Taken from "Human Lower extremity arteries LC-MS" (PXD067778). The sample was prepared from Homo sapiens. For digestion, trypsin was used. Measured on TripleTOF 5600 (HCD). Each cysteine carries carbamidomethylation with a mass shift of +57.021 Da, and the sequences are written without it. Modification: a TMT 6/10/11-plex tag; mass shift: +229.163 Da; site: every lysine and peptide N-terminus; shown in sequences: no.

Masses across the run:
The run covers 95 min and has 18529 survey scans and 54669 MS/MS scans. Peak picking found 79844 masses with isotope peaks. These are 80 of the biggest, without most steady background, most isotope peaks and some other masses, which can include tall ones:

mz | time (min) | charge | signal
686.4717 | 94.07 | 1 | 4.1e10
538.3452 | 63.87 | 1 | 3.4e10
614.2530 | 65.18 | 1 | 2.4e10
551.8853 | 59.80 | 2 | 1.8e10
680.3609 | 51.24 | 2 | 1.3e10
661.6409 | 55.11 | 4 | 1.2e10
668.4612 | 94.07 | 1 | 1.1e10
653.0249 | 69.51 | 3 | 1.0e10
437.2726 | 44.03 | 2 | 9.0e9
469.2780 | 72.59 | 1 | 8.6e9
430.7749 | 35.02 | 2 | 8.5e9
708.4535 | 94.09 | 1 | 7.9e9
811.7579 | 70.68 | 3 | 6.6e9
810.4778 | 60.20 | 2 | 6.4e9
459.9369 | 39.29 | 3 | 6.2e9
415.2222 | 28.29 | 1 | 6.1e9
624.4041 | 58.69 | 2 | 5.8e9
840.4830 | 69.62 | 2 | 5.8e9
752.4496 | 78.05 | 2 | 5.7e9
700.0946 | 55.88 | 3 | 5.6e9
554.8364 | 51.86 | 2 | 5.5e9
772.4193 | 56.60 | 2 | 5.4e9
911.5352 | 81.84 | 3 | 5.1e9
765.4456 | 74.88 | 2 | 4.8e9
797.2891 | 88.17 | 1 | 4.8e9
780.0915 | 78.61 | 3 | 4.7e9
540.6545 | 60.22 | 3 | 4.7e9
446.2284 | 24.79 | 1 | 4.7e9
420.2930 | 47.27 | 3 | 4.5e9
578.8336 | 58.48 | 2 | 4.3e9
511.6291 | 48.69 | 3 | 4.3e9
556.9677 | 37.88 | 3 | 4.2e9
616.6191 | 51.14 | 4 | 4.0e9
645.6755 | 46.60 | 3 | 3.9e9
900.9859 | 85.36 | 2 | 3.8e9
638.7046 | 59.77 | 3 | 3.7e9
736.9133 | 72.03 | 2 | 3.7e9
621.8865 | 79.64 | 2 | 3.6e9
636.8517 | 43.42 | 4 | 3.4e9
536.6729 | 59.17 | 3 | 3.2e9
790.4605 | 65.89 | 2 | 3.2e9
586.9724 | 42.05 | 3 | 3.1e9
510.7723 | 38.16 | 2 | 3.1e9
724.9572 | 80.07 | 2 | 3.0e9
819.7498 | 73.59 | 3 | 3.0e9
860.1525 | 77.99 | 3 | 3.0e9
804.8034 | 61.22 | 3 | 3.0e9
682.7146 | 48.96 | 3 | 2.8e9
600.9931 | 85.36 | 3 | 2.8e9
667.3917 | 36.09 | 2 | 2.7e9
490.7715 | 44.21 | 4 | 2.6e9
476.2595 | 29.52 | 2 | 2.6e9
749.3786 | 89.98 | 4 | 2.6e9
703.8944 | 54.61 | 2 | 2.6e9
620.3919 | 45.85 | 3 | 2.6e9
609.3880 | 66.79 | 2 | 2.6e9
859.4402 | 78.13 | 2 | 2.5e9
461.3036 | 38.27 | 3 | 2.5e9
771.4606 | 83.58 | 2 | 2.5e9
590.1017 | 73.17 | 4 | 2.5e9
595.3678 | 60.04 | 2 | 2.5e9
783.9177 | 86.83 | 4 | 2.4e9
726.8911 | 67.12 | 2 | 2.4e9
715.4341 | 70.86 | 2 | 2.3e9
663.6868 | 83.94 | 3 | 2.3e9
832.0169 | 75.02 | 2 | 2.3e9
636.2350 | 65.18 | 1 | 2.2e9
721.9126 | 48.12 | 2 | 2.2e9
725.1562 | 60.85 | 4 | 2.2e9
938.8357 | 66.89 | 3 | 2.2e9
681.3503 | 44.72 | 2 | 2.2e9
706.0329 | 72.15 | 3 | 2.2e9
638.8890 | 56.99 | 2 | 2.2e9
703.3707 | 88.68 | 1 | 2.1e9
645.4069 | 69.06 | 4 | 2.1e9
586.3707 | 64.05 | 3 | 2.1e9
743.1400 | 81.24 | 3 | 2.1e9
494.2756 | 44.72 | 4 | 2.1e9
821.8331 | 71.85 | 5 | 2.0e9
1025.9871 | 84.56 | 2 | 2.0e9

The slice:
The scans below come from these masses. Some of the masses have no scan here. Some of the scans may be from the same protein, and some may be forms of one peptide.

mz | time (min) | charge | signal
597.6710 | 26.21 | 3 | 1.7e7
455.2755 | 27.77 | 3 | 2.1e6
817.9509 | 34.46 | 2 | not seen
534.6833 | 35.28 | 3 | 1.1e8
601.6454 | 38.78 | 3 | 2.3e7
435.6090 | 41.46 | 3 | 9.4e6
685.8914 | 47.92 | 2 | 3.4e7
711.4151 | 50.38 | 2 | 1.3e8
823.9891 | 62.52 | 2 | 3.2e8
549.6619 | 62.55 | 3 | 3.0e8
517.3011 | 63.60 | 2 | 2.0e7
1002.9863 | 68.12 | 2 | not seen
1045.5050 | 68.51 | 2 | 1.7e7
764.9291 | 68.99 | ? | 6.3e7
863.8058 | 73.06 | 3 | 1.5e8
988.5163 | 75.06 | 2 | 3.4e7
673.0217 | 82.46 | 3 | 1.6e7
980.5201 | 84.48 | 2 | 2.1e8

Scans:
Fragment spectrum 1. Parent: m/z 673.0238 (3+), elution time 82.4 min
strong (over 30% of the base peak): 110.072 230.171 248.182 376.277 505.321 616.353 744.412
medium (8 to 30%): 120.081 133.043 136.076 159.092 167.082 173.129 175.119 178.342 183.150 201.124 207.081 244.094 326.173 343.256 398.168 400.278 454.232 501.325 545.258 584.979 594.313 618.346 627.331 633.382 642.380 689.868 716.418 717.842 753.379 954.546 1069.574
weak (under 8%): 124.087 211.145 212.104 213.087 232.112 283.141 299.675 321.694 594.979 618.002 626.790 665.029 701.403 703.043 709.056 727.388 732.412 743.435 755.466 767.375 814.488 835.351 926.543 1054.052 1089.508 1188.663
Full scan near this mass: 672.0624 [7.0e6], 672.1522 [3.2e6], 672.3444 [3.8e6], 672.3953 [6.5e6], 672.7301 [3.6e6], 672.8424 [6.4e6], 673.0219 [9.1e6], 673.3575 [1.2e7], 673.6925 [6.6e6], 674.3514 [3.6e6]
Peptide candidates:
1) LGTDQPLDQATISLQMG (secure)
Protein: Calponin-1 (CNN1, P51911)
Fragment matches:
| m/z | ion |
|---|---|
| 207.081 | y2 |
| 230.171 | tag ion |
| 326.173 | PLD internal |
| 343.256 | b1 |
| 400.278 | b2 |
| 454.232 | DQPL internal |
| 501.325 | b3 |
| 616.353 | b4 |
| 716.418 | a5 |
| 727.388 | b5-NH3 |
| 744.412 | b5 |
| 954.546 | b7 |
| 1069.574 | b8 |

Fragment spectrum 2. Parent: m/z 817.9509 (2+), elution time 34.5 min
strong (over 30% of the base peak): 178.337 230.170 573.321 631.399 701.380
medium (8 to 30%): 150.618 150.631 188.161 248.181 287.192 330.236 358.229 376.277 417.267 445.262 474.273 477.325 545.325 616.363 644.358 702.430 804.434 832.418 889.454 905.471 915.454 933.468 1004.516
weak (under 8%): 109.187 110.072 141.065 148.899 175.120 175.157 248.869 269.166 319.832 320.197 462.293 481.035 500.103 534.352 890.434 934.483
Peptide candidates:
1) GASQAGMTAPGTK (secure)
Protein: Calponin-1 (CNN1, P51911)
Fragment matches:
| m/z | ion |
|---|---|
| 230.170 | tag ion |
| 287.192 | b1 |
| 330.236 | a2 |
| 358.229 | b2 |
| 376.277 | y1 |
| 417.267 | a3 |
| 445.262 | b3 |
| 477.325 | y2 |
| 534.352 | y3 |
| 545.325 | a4 |
| 573.321 | b4 |
| 616.363 | a5 |
| 631.399 | y4 |
| 644.358 | b5 |
| 701.380 | b6 |
| 702.430 | y5 |
| 832.418 | b7 |
| 905.471 | a8 |
| 915.454 | b8-H2O |
| 933.468 | b8 |

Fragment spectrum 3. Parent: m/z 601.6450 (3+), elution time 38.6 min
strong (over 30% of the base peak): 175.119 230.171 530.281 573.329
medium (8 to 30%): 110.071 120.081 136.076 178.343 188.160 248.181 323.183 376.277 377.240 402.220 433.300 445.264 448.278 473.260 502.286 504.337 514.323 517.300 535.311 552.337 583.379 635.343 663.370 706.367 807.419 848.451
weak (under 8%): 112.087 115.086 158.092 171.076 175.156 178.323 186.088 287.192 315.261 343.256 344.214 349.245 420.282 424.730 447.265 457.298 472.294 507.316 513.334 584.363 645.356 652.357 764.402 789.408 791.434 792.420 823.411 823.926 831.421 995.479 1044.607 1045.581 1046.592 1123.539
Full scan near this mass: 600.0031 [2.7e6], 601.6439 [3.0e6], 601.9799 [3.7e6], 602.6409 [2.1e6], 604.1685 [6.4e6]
Peptide candidates:
1) FASQQGMTAYGTRR (secure)
Protein: Calponin-1 (CNN1, P51911)
Fragment matches:
| m/z | ion |
|---|---|
| 112.087 | immonium R-NH3 |
| 120.081 | immonium F |
| 136.076 | immonium Y |
| 158.092 | y1-NH3 |
| 175.119 | y1 |
| 230.171 | tag ion |
| 349.245 | a1 |
| 377.240 | b1 |
| 420.282 | a2 |
| 448.278 | b2 |
| 507.316 | a3 |
| 517.300 | b3-H2O |
| 535.311 | b3 |
| 645.356 | b4-H2O |
| 652.357 | y5 |
| 663.370 | b4 |
| 706.367 | y6-NH3 |
| 791.434 | b5 |
| 807.419 | y7-NH3 |
| 831.421 | b6-NH3 |
| 848.451 | b6 |
| 995.479 | y9-NH3 |
| 1123.539 | y10-NH3 |

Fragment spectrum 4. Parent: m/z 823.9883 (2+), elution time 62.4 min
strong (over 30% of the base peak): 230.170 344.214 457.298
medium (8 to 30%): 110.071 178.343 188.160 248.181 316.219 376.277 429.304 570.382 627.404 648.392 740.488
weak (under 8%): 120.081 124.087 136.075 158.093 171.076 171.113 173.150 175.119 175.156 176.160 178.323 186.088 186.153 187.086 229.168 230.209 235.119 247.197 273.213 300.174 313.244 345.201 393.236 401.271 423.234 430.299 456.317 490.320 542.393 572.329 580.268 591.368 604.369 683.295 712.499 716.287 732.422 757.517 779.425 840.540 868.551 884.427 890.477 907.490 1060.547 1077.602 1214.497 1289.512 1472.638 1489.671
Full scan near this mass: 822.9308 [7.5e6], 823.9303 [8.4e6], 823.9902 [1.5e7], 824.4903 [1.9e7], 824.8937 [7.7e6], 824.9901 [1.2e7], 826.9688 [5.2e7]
Peptide candidates:
1) NIIGLQMGTNK (secure)
Protein: Calponin-1 (CNN1, P51911)
Fragment matches:
| m/z | ion |
|---|---|
| 171.113 | IG internal |
| 230.170 | tag ion |
| 316.219 | a1 |
| 344.214 | b1 |
| 376.277 | y1 |
| 429.304 | a2 |
| 457.298 | b2 |
| 490.320 | y2 |
| 542.393 | a3 |
| 570.382 | b3 |
| 591.368 | y3 |
| 627.404 | b4 |
| 648.392 | y4 |
| 712.499 | a5 |
| 740.488 | b5 |
| 779.425 | y5 |
| 868.551 | b6 |
| 907.490 | y6 |
| 1077.602 | y8 |

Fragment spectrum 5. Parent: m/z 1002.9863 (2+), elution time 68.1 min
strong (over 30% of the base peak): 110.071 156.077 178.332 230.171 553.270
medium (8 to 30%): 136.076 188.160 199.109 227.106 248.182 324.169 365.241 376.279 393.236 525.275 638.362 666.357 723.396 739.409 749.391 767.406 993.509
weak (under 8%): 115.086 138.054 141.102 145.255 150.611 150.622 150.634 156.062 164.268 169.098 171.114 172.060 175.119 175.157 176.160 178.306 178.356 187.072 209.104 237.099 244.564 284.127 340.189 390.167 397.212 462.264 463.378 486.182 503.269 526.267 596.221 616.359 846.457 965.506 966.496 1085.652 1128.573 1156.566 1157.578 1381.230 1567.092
Peptide candidates:
1) YCLTPEYPELGEPAH (secure)
Protein: Calponin-1 (CNN1, P51911)
Fragment matches:
| m/z | ion |
|---|---|
| 110.071 | immonium H |
| 136.076 | immonium Y |
| 141.102 | PA-CO internal |
| 156.077 | y1 |
| 169.098 | PA internal |
| 171.114 | LG internal |
| 187.072 | GE internal |
| 199.109 | TP internal |
| 209.104 | y2-H2O |
| 227.106 | PE internal |
| 230.171 | tag ion |
| 284.127 | GEP internal |
| 324.169 | y3 |
| 340.189 | PEL internal |
| 365.241 | a1 |
| 390.167 | PEY internal |
| 393.236 | b1 |
| 397.212 | PELG internal |
| 525.275 | a2 |
| 553.270 | b2 |
| 638.362 | a3 |
| 666.357 | b3 |
| 739.409 | a4 |
| 749.391 | b4-H2O |
| 767.406 | b4 |
| 846.457 | b5-H2O |
| 965.506 | a6 |
| 993.509 | b6 |
| 1128.573 | a7 |
| 1156.566 | b7 |

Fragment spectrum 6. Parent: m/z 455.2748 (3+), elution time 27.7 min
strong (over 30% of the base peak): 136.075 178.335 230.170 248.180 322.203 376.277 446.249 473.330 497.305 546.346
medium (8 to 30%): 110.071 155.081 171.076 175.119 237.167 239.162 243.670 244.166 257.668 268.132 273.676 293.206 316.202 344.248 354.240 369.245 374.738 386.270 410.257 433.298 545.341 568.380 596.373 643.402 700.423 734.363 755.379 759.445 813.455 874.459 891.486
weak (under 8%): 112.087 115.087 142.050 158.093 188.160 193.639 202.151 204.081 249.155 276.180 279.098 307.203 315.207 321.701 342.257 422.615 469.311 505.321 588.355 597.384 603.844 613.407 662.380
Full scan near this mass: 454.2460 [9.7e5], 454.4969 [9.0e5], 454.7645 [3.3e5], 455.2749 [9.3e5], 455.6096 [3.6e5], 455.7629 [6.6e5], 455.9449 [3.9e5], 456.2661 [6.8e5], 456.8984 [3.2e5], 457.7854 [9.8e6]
Peptide candidates:
1) RQVYDPK (secure)
Protein: Calponin-1 (CNN1, P51911) (or a close relative)
Fragment matches:
| m/z | ion |
|---|---|
| 112.087 | immonium R-NH3 |
| 136.075 | immonium Y |
| 193.639 | b1^2+ |
| 230.170 | tag ion |
| 237.167 | y2^2+ |
| 249.155 | b2-NH3^2+ |
| 257.668 | b2^2+ |
| 307.203 | b3^2+ |
| 376.277 | y1 |
| 386.270 | b1 |
| 446.249 | b5^2+ |
| 473.330 | y2 |
| 497.305 | b2-NH3 |
| 588.355 | y3 |
| 596.373 | b3-NH3 |
| 613.407 | b3 |
| 759.445 | b4-NH3 |
| 874.459 | b5-NH3 |
| 891.486 | b5 |

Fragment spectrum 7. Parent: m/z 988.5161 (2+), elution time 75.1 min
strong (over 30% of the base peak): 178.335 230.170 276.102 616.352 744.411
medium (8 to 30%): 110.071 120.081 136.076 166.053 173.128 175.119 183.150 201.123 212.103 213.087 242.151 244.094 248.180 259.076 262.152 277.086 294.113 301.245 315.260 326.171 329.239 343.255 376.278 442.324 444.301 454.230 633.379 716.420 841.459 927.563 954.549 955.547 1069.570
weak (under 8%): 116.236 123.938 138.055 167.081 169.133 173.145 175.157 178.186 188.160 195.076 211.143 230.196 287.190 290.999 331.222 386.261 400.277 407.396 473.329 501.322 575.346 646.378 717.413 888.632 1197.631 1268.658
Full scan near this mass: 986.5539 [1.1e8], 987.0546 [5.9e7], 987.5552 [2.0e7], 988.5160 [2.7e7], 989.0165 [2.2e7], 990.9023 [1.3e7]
Relative to scan 1, this peptide measures about 41.03 Da lighter. Recurring here: scan 1's b1, b2, b3, b4, b5, b7 and b8. Shifted by that mass: that scan's y2 to 166.053 (y1 here).
Peptide candidates:
1) LGTDQPLDQATISLQM(+15.99) (secure)
Protein: Calponin-1 (CNN1, P51911)
Fragment matches:
| m/z | ion |
|---|---|
| 166.053 | y1 |
| 230.170 | tag ion |
| 276.102 | y2-H2O |
| 277.086 | y2-NH3 |
| 294.113 | y2 |
| 315.260 | a1 |
| 326.171 | PLD internal |
| 343.255 | b1 |
| 400.277 | b2 |
| 454.230 | DQPL internal |
| 473.329 | a3 |
| 501.322 | b3 |
| 616.352 | b4 |
| 744.411 | b5 |
| 841.459 | b6 |
| 954.549 | b7 |
| 955.547 | b7 M+1 |
| 1069.570 | b8 |
| 1197.631 | b9 |
| 1268.658 | b10 |

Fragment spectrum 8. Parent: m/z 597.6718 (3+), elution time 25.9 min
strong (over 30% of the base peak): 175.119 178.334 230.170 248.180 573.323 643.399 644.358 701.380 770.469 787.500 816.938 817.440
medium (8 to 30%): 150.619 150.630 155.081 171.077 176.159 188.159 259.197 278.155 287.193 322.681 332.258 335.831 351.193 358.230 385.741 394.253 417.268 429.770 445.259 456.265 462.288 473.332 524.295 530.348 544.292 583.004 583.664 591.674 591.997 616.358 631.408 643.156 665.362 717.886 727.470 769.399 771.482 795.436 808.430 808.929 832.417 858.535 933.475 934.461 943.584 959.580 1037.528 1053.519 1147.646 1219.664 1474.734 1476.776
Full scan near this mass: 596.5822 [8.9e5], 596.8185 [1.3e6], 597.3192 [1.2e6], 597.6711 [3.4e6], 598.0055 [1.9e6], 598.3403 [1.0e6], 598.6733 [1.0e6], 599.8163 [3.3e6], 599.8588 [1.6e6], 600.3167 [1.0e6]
Against scan 2, the neutral mass is about 156.11 Da heavier. Shared peaks include that scan's b1, b2, b3, b4, b5, b6, b7 and b8. Moved by the same mass: that scan's y4 to 787.500 (y5 here), y5 to 858.535 (y6 here).
Peptide candidates:
1) GASQAGMTAPGTKR (secure)
Protein: Calponin-1 (CNN1, P51911)
Fragment matches:
| m/z | ion |
|---|---|
| 155.081 | PG internal |
| 175.119 | y1 |
| 230.170 | tag ion |
| 259.197 | a1 |
| 287.193 | b1 |
| 358.230 | b2 |
| 385.741 | y5-NH3^2+ |
| 394.253 | y5^2+ |
| 417.268 | a3 |
| 429.770 | y6^2+ |
| 445.259 | b3 |
| 573.323 | b4 |
| 591.674 | precursor-H2O^3+ |
| 591.997 | precursor-NH3^3+ |
| 616.358 | a5 |
| 644.358 | b5 |
| 665.362 | y11-NH3^2+ |
| 701.380 | b6 |
| 770.469 | y5-NH3 |
| 787.500 | y5 |
| 832.417 | b7 |
| 858.535 | y6 |
| 933.475 | b8 |
| 959.580 | y7 |
| 1147.646 | y9 |

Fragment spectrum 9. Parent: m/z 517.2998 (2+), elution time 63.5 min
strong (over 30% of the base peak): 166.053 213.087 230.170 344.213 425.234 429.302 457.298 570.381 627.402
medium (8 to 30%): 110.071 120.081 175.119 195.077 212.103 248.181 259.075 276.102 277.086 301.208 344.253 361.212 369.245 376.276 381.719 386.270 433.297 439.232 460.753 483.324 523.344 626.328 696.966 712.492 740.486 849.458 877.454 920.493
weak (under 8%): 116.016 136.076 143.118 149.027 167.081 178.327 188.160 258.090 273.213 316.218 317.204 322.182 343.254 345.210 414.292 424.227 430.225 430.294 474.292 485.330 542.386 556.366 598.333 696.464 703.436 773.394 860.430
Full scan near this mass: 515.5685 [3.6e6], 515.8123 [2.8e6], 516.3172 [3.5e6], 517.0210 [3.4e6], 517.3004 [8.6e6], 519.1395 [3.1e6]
Compared with scan 4, this peptide measures about 613.38 Da lighter. Recurring here: scan 4's b1, b2, b3, b4 and b5. Shifted by that mass: scan 4's y5 to 166.053 (y1 here).
Peptide candidates:
1) NIIGLQM(+15.99) (secure)
Protein: Calponin-1 (CNN1, P51911)
Fragment matches:
| m/z | ion |
|---|---|
| 166.053 | y1 |
| 230.170 | tag ion |
| 276.102 | y2-H2O |
| 277.086 | y2-NH3 |
| 316.218 | a1 |
| 344.213 | b1 |
| 429.302 | a2 |
| 457.298 | b2 |
| 542.386 | a3 |
| 570.381 | b3 |
| 627.402 | b4 |
| 712.492 | a5 |
| 740.486 | b5 |

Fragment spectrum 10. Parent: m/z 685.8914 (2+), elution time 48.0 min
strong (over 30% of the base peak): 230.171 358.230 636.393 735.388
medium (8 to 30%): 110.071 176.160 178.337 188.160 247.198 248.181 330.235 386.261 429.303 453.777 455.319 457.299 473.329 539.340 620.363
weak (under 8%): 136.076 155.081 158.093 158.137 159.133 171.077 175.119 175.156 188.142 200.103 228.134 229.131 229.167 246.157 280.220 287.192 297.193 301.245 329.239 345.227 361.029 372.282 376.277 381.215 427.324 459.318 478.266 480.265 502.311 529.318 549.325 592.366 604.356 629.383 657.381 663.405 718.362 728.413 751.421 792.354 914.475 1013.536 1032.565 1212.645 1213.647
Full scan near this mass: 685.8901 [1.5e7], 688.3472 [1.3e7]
Peptide candidates:
1) QVYDPKY (probable)
Protein: Calponin-1 (CNN1, P51911) (or a close relative)
Fragment matches:
| m/z | ion |
|---|---|
| 136.076 | immonium Y |
| 230.171 | tag ion |
| 330.235 | a1 |
| 358.230 | b1 |
| 427.324 | PK-CO internal |
| 429.303 | a2 |
| 455.319 | PK internal |
| 457.299 | b2 |
| 539.340 | y2 |
| 592.366 | a3 |
| 620.363 | b3 |
| 636.393 | y3 |
| 718.362 | b4-NH3 |
| 735.388 | b4 |
| 751.421 | y4 |

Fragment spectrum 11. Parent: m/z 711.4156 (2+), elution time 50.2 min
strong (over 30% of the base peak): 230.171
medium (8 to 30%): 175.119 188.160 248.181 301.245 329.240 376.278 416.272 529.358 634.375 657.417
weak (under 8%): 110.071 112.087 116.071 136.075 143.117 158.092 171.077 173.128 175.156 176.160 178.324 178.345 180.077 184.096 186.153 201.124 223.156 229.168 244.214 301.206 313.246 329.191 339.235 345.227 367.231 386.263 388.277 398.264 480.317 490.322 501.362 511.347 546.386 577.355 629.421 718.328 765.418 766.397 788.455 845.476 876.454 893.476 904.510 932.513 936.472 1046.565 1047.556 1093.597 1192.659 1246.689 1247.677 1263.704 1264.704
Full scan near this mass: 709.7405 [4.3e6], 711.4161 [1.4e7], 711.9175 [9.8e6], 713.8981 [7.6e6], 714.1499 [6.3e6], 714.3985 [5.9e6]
Peptide candidates:
1) VSLQMGSNK (secure)
Protein: Calponin-1 (CNN1, P51911)
Fragment matches:
| m/z | ion |
|---|---|
| 230.171 | tag ion |
| 301.245 | a1 |
| 329.240 | b1 |
| 376.278 | y1 |
| 388.277 | a2 |
| 398.264 | b2-H2O |
| 416.272 | b2 |
| 490.322 | y2 |
| 501.362 | a3 |
| 511.347 | b3-H2O |
| 529.358 | b3 |
| 577.355 | y3 |
| 629.421 | a4 |
| 634.375 | y4 |
| 657.417 | b4 |
| 765.418 | y5 |
| 788.455 | b5 |
| 845.476 | b6 |
| 876.454 | y6-NH3 |
| 893.476 | y6 |
| 932.513 | b7 |
| 1046.565 | b8 |
| 1093.597 | y8 |

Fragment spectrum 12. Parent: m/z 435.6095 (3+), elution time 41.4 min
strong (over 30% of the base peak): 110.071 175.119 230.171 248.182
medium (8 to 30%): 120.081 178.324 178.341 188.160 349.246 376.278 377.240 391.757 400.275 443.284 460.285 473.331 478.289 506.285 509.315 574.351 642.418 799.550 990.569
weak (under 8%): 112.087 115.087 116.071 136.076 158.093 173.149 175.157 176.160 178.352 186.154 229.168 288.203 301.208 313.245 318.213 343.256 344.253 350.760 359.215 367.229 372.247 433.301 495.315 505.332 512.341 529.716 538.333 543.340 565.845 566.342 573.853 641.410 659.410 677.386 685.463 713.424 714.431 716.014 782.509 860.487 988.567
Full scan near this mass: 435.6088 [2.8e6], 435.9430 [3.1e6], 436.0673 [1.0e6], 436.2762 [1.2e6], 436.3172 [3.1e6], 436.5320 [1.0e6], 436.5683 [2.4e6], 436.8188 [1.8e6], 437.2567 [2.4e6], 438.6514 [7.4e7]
Peptide candidates:
1) FEPGKLR (probable)
Protein: Calponin-1 (CNN1, P51911)
Fragment matches:
| m/z | ion |
|---|---|
| 112.087 | immonium R-NH3 |
| 120.081 | immonium F |
| 158.093 | y1-NH3 |
| 175.119 | y1 |
| 230.171 | tag ion |
| 288.203 | y2 |
| 349.246 | a1 |
| 377.240 | b1 |
| 391.757 | y5-NH3^2+ |
| 400.275 | y5^2+ |
| 478.289 | a2 |
| 506.285 | b2 |
| 509.315 | b5^2+ |
| 512.341 | PGK internal |
| 565.845 | b6^2+ |
| 566.342 | b6^2+ M+1 |
| 685.463 | y4-NH3 |
| 782.509 | y5-NH3 |
| 799.550 | y5 |

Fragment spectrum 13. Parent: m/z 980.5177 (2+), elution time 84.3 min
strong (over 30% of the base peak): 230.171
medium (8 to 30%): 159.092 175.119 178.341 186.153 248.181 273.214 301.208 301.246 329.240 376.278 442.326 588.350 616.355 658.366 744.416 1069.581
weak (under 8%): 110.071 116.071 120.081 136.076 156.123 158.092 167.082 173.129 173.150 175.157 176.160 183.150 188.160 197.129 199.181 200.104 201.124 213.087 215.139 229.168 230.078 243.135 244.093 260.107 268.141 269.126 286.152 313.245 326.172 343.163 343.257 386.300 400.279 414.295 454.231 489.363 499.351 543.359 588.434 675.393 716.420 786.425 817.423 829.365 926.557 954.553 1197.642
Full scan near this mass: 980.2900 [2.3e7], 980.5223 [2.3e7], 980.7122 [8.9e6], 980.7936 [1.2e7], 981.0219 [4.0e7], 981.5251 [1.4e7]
Compared with scan 7, the neutral mass is about 16.00 Da lighter. The peaks in common include scan 7's b1, b2, b4, b5, b7, b8 and b9.
Peptide candidates:
1) LGTDQPLDQATISLQM (favoured)
Protein: Calponin-1 (CNN1, P51911), if the peptide is right
Fragment matches:
| m/z | ion |
|---|---|
| 230.171 | tag ion |
| 260.107 | y2-H2O |
| 343.257 | b1 |
| 400.279 | b2 |
| 616.355 | b4 |
| 716.420 | a5 |
| 744.416 | b5 |
| 926.557 | a7 |
| 954.553 | b7 |
| 1069.581 | b8 |
| 1197.642 | b9 |

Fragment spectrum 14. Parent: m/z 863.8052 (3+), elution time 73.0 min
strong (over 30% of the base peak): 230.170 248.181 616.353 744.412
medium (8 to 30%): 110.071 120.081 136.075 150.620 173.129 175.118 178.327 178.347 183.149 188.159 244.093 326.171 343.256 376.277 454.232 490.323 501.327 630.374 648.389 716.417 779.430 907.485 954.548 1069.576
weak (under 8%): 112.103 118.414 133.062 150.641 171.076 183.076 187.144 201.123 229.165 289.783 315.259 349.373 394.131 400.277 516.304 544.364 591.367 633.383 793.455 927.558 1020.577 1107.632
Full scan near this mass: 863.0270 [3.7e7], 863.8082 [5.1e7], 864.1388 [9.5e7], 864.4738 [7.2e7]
Compared with scan 1, this peptide measures about 572.34 Da heavier. Shared peaks include scan 1's b1, b2, b3, b4, b5, b7 and b8. Shifted by that mass: that scan's y2 to 779.430 (y5 here).
Peptide candidates:
1) LGTDQPLDQATISLQMGTNK (secure)
Protein: Calponin-1 (CNN1, P51911)
Fragment matches:
| m/z | ion |
|---|---|
| 173.129 | IS-CO internal |
| 201.123 | IS internal |
| 230.170 | tag ion |
| 244.093 | DQ internal |
| 315.259 | a1 |
| 326.171 | PLD internal |
| 343.256 | b1 |
| 376.277 | y1 |
| 400.277 | b2 |
| 454.232 | DQPL internal |
| 490.323 | y2 |
| 501.327 | b3 |
| 591.367 | y3 |
| 616.353 | b4 |
| 630.374 | y4-H2O |
| 648.389 | y4 |
| 716.417 | a5 |
| 744.412 | b5 |
| 779.430 | y5 |
| 907.485 | y6 |
| 954.548 | b7 |
| 1020.577 | y7 |
| 1069.576 | b8 |

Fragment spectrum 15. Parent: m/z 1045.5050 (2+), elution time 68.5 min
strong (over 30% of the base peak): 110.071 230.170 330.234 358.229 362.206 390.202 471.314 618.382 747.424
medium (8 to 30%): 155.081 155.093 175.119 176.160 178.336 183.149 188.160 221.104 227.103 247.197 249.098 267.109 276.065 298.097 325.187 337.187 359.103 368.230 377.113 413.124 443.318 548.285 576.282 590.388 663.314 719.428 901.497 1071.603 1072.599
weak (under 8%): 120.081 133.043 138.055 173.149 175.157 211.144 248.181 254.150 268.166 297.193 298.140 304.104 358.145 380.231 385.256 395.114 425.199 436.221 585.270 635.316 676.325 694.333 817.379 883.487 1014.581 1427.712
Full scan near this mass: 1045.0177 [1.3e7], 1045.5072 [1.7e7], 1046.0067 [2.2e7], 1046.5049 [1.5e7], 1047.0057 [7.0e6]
Peptide candidates:
1) QIFEPGLGMEHCDTLN (uncertain)
Protein: Calponin-1 (CNN1, P51911), if the peptide is right
Fragment matches:
| m/z | ion |
|---|---|
| 110.071 | immonium H |
| 120.081 | immonium F |
| 133.043 | immonium C(cam) |
| 155.081 | PG internal |
| 227.103 | EP internal |
| 230.170 | tag ion |
| 249.098 | EH-H2O internal |
| 267.109 | EH internal |
| 268.166 | PGL internal |
| 276.065 | CD internal |
| 298.097 | HC internal |
| 325.187 | PGLG internal |
| 330.234 | a1 |
| 358.229 | b1 |
| 359.103 | CDT-H2O internal |
| 377.113 | CDT internal |
| 390.202 | IFE internal |
| 413.124 | HCD internal |
| 443.318 | a2 |
| 471.314 | b2 |
| 585.270 | PGLGME internal |
| 590.388 | a3 |
| 618.382 | b3 |
| 719.428 | a4 |
| 747.424 | b4 |
| 883.487 | b6-H2O |
| 901.497 | b6 |
| 1014.581 | b7 |
| 1071.603 | b8 |
| 1072.599 | b8 M+1 |

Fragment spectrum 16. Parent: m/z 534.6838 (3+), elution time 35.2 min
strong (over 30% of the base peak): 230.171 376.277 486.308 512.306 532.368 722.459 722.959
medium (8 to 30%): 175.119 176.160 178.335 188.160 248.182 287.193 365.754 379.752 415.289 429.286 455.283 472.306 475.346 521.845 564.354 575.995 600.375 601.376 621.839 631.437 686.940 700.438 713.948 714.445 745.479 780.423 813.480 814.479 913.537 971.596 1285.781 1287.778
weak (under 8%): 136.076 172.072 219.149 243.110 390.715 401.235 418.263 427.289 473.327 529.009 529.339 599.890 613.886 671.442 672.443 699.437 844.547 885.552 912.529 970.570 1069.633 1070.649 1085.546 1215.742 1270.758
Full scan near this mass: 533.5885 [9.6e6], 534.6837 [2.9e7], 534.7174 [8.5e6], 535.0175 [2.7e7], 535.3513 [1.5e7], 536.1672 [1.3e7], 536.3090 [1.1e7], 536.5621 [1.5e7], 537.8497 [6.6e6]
Peptide candidates:
1) GNKVNVGVK (secure)
Protein: Calponin-1 (CNN1, P51911)
Fragment matches:
| m/z | ion |
|---|---|
| 230.171 | tag ion |
| 287.193 | b1 |
| 376.277 | y1 |
| 379.752 | b3^2+ |
| 401.235 | b2 |
| 429.286 | b4^2+ |
| 475.346 | y2 |
| 486.308 | b5^2+ |
| 529.009 | precursor-NH3^3+ |
| 529.339 | precursor-NH3^3+ M+1 |
| 532.368 | y3 |
| 564.354 | b7^2+ |
| 613.886 | b8^2+ |
| 631.437 | y4 |
| 745.479 | y5 |
| 844.547 | y6 |

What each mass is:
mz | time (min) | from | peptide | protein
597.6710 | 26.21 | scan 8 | GASQAGMTAPGTKR | CNN1
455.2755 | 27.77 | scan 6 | RQVYDPK | CNN1 (or a close relative)
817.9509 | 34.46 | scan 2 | GASQAGMTAPGTK | CNN1
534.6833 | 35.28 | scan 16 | GNKVNVGVK | CNN1
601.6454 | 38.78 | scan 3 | FASQQGMTAYGTRR | CNN1
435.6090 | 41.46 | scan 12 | FEPGKLR | CNN1
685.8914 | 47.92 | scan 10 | QVYDPKY | CNN1 (or a close relative)
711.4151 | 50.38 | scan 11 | VSLQMGSNK | CNN1
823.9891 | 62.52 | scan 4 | NIIGLQMGTNK | CNN1
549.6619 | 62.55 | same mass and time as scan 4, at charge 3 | NIIGLQMGTNK | CNN1
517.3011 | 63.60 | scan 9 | NIIGLQM(+15.99) | CNN1
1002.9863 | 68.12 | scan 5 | YCLTPEYPELGEPAH | CNN1
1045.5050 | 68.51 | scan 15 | QIFEPGLGMEHCDTLN (uncertain) | CNN1, if the peptide is right
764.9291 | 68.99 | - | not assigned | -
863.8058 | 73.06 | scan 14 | LGTDQPLDQATISLQMGTNK | CNN1
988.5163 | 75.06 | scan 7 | LGTDQPLDQATISLQM(+15.99) | CNN1
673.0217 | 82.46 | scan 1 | LGTDQPLDQATISLQMG | CNN1
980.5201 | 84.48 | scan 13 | LGTDQPLDQATISLQM (uncertain) | CNN1, if the peptide is right

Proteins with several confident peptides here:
- Scans 1, 2, 3, 4, 5, 6, 7, 8, 9, 10, 11, 12, 14 and 16: 14 peptides of Calponin-1 (CNN1, P51911). These scans cover residues 135-143, 152-158, 162-186, 193-226, 243-251 and 265-286 of its 297 residues. 2 of the peptides could also come from a close relative. Scans 13 and 15 may belong here too.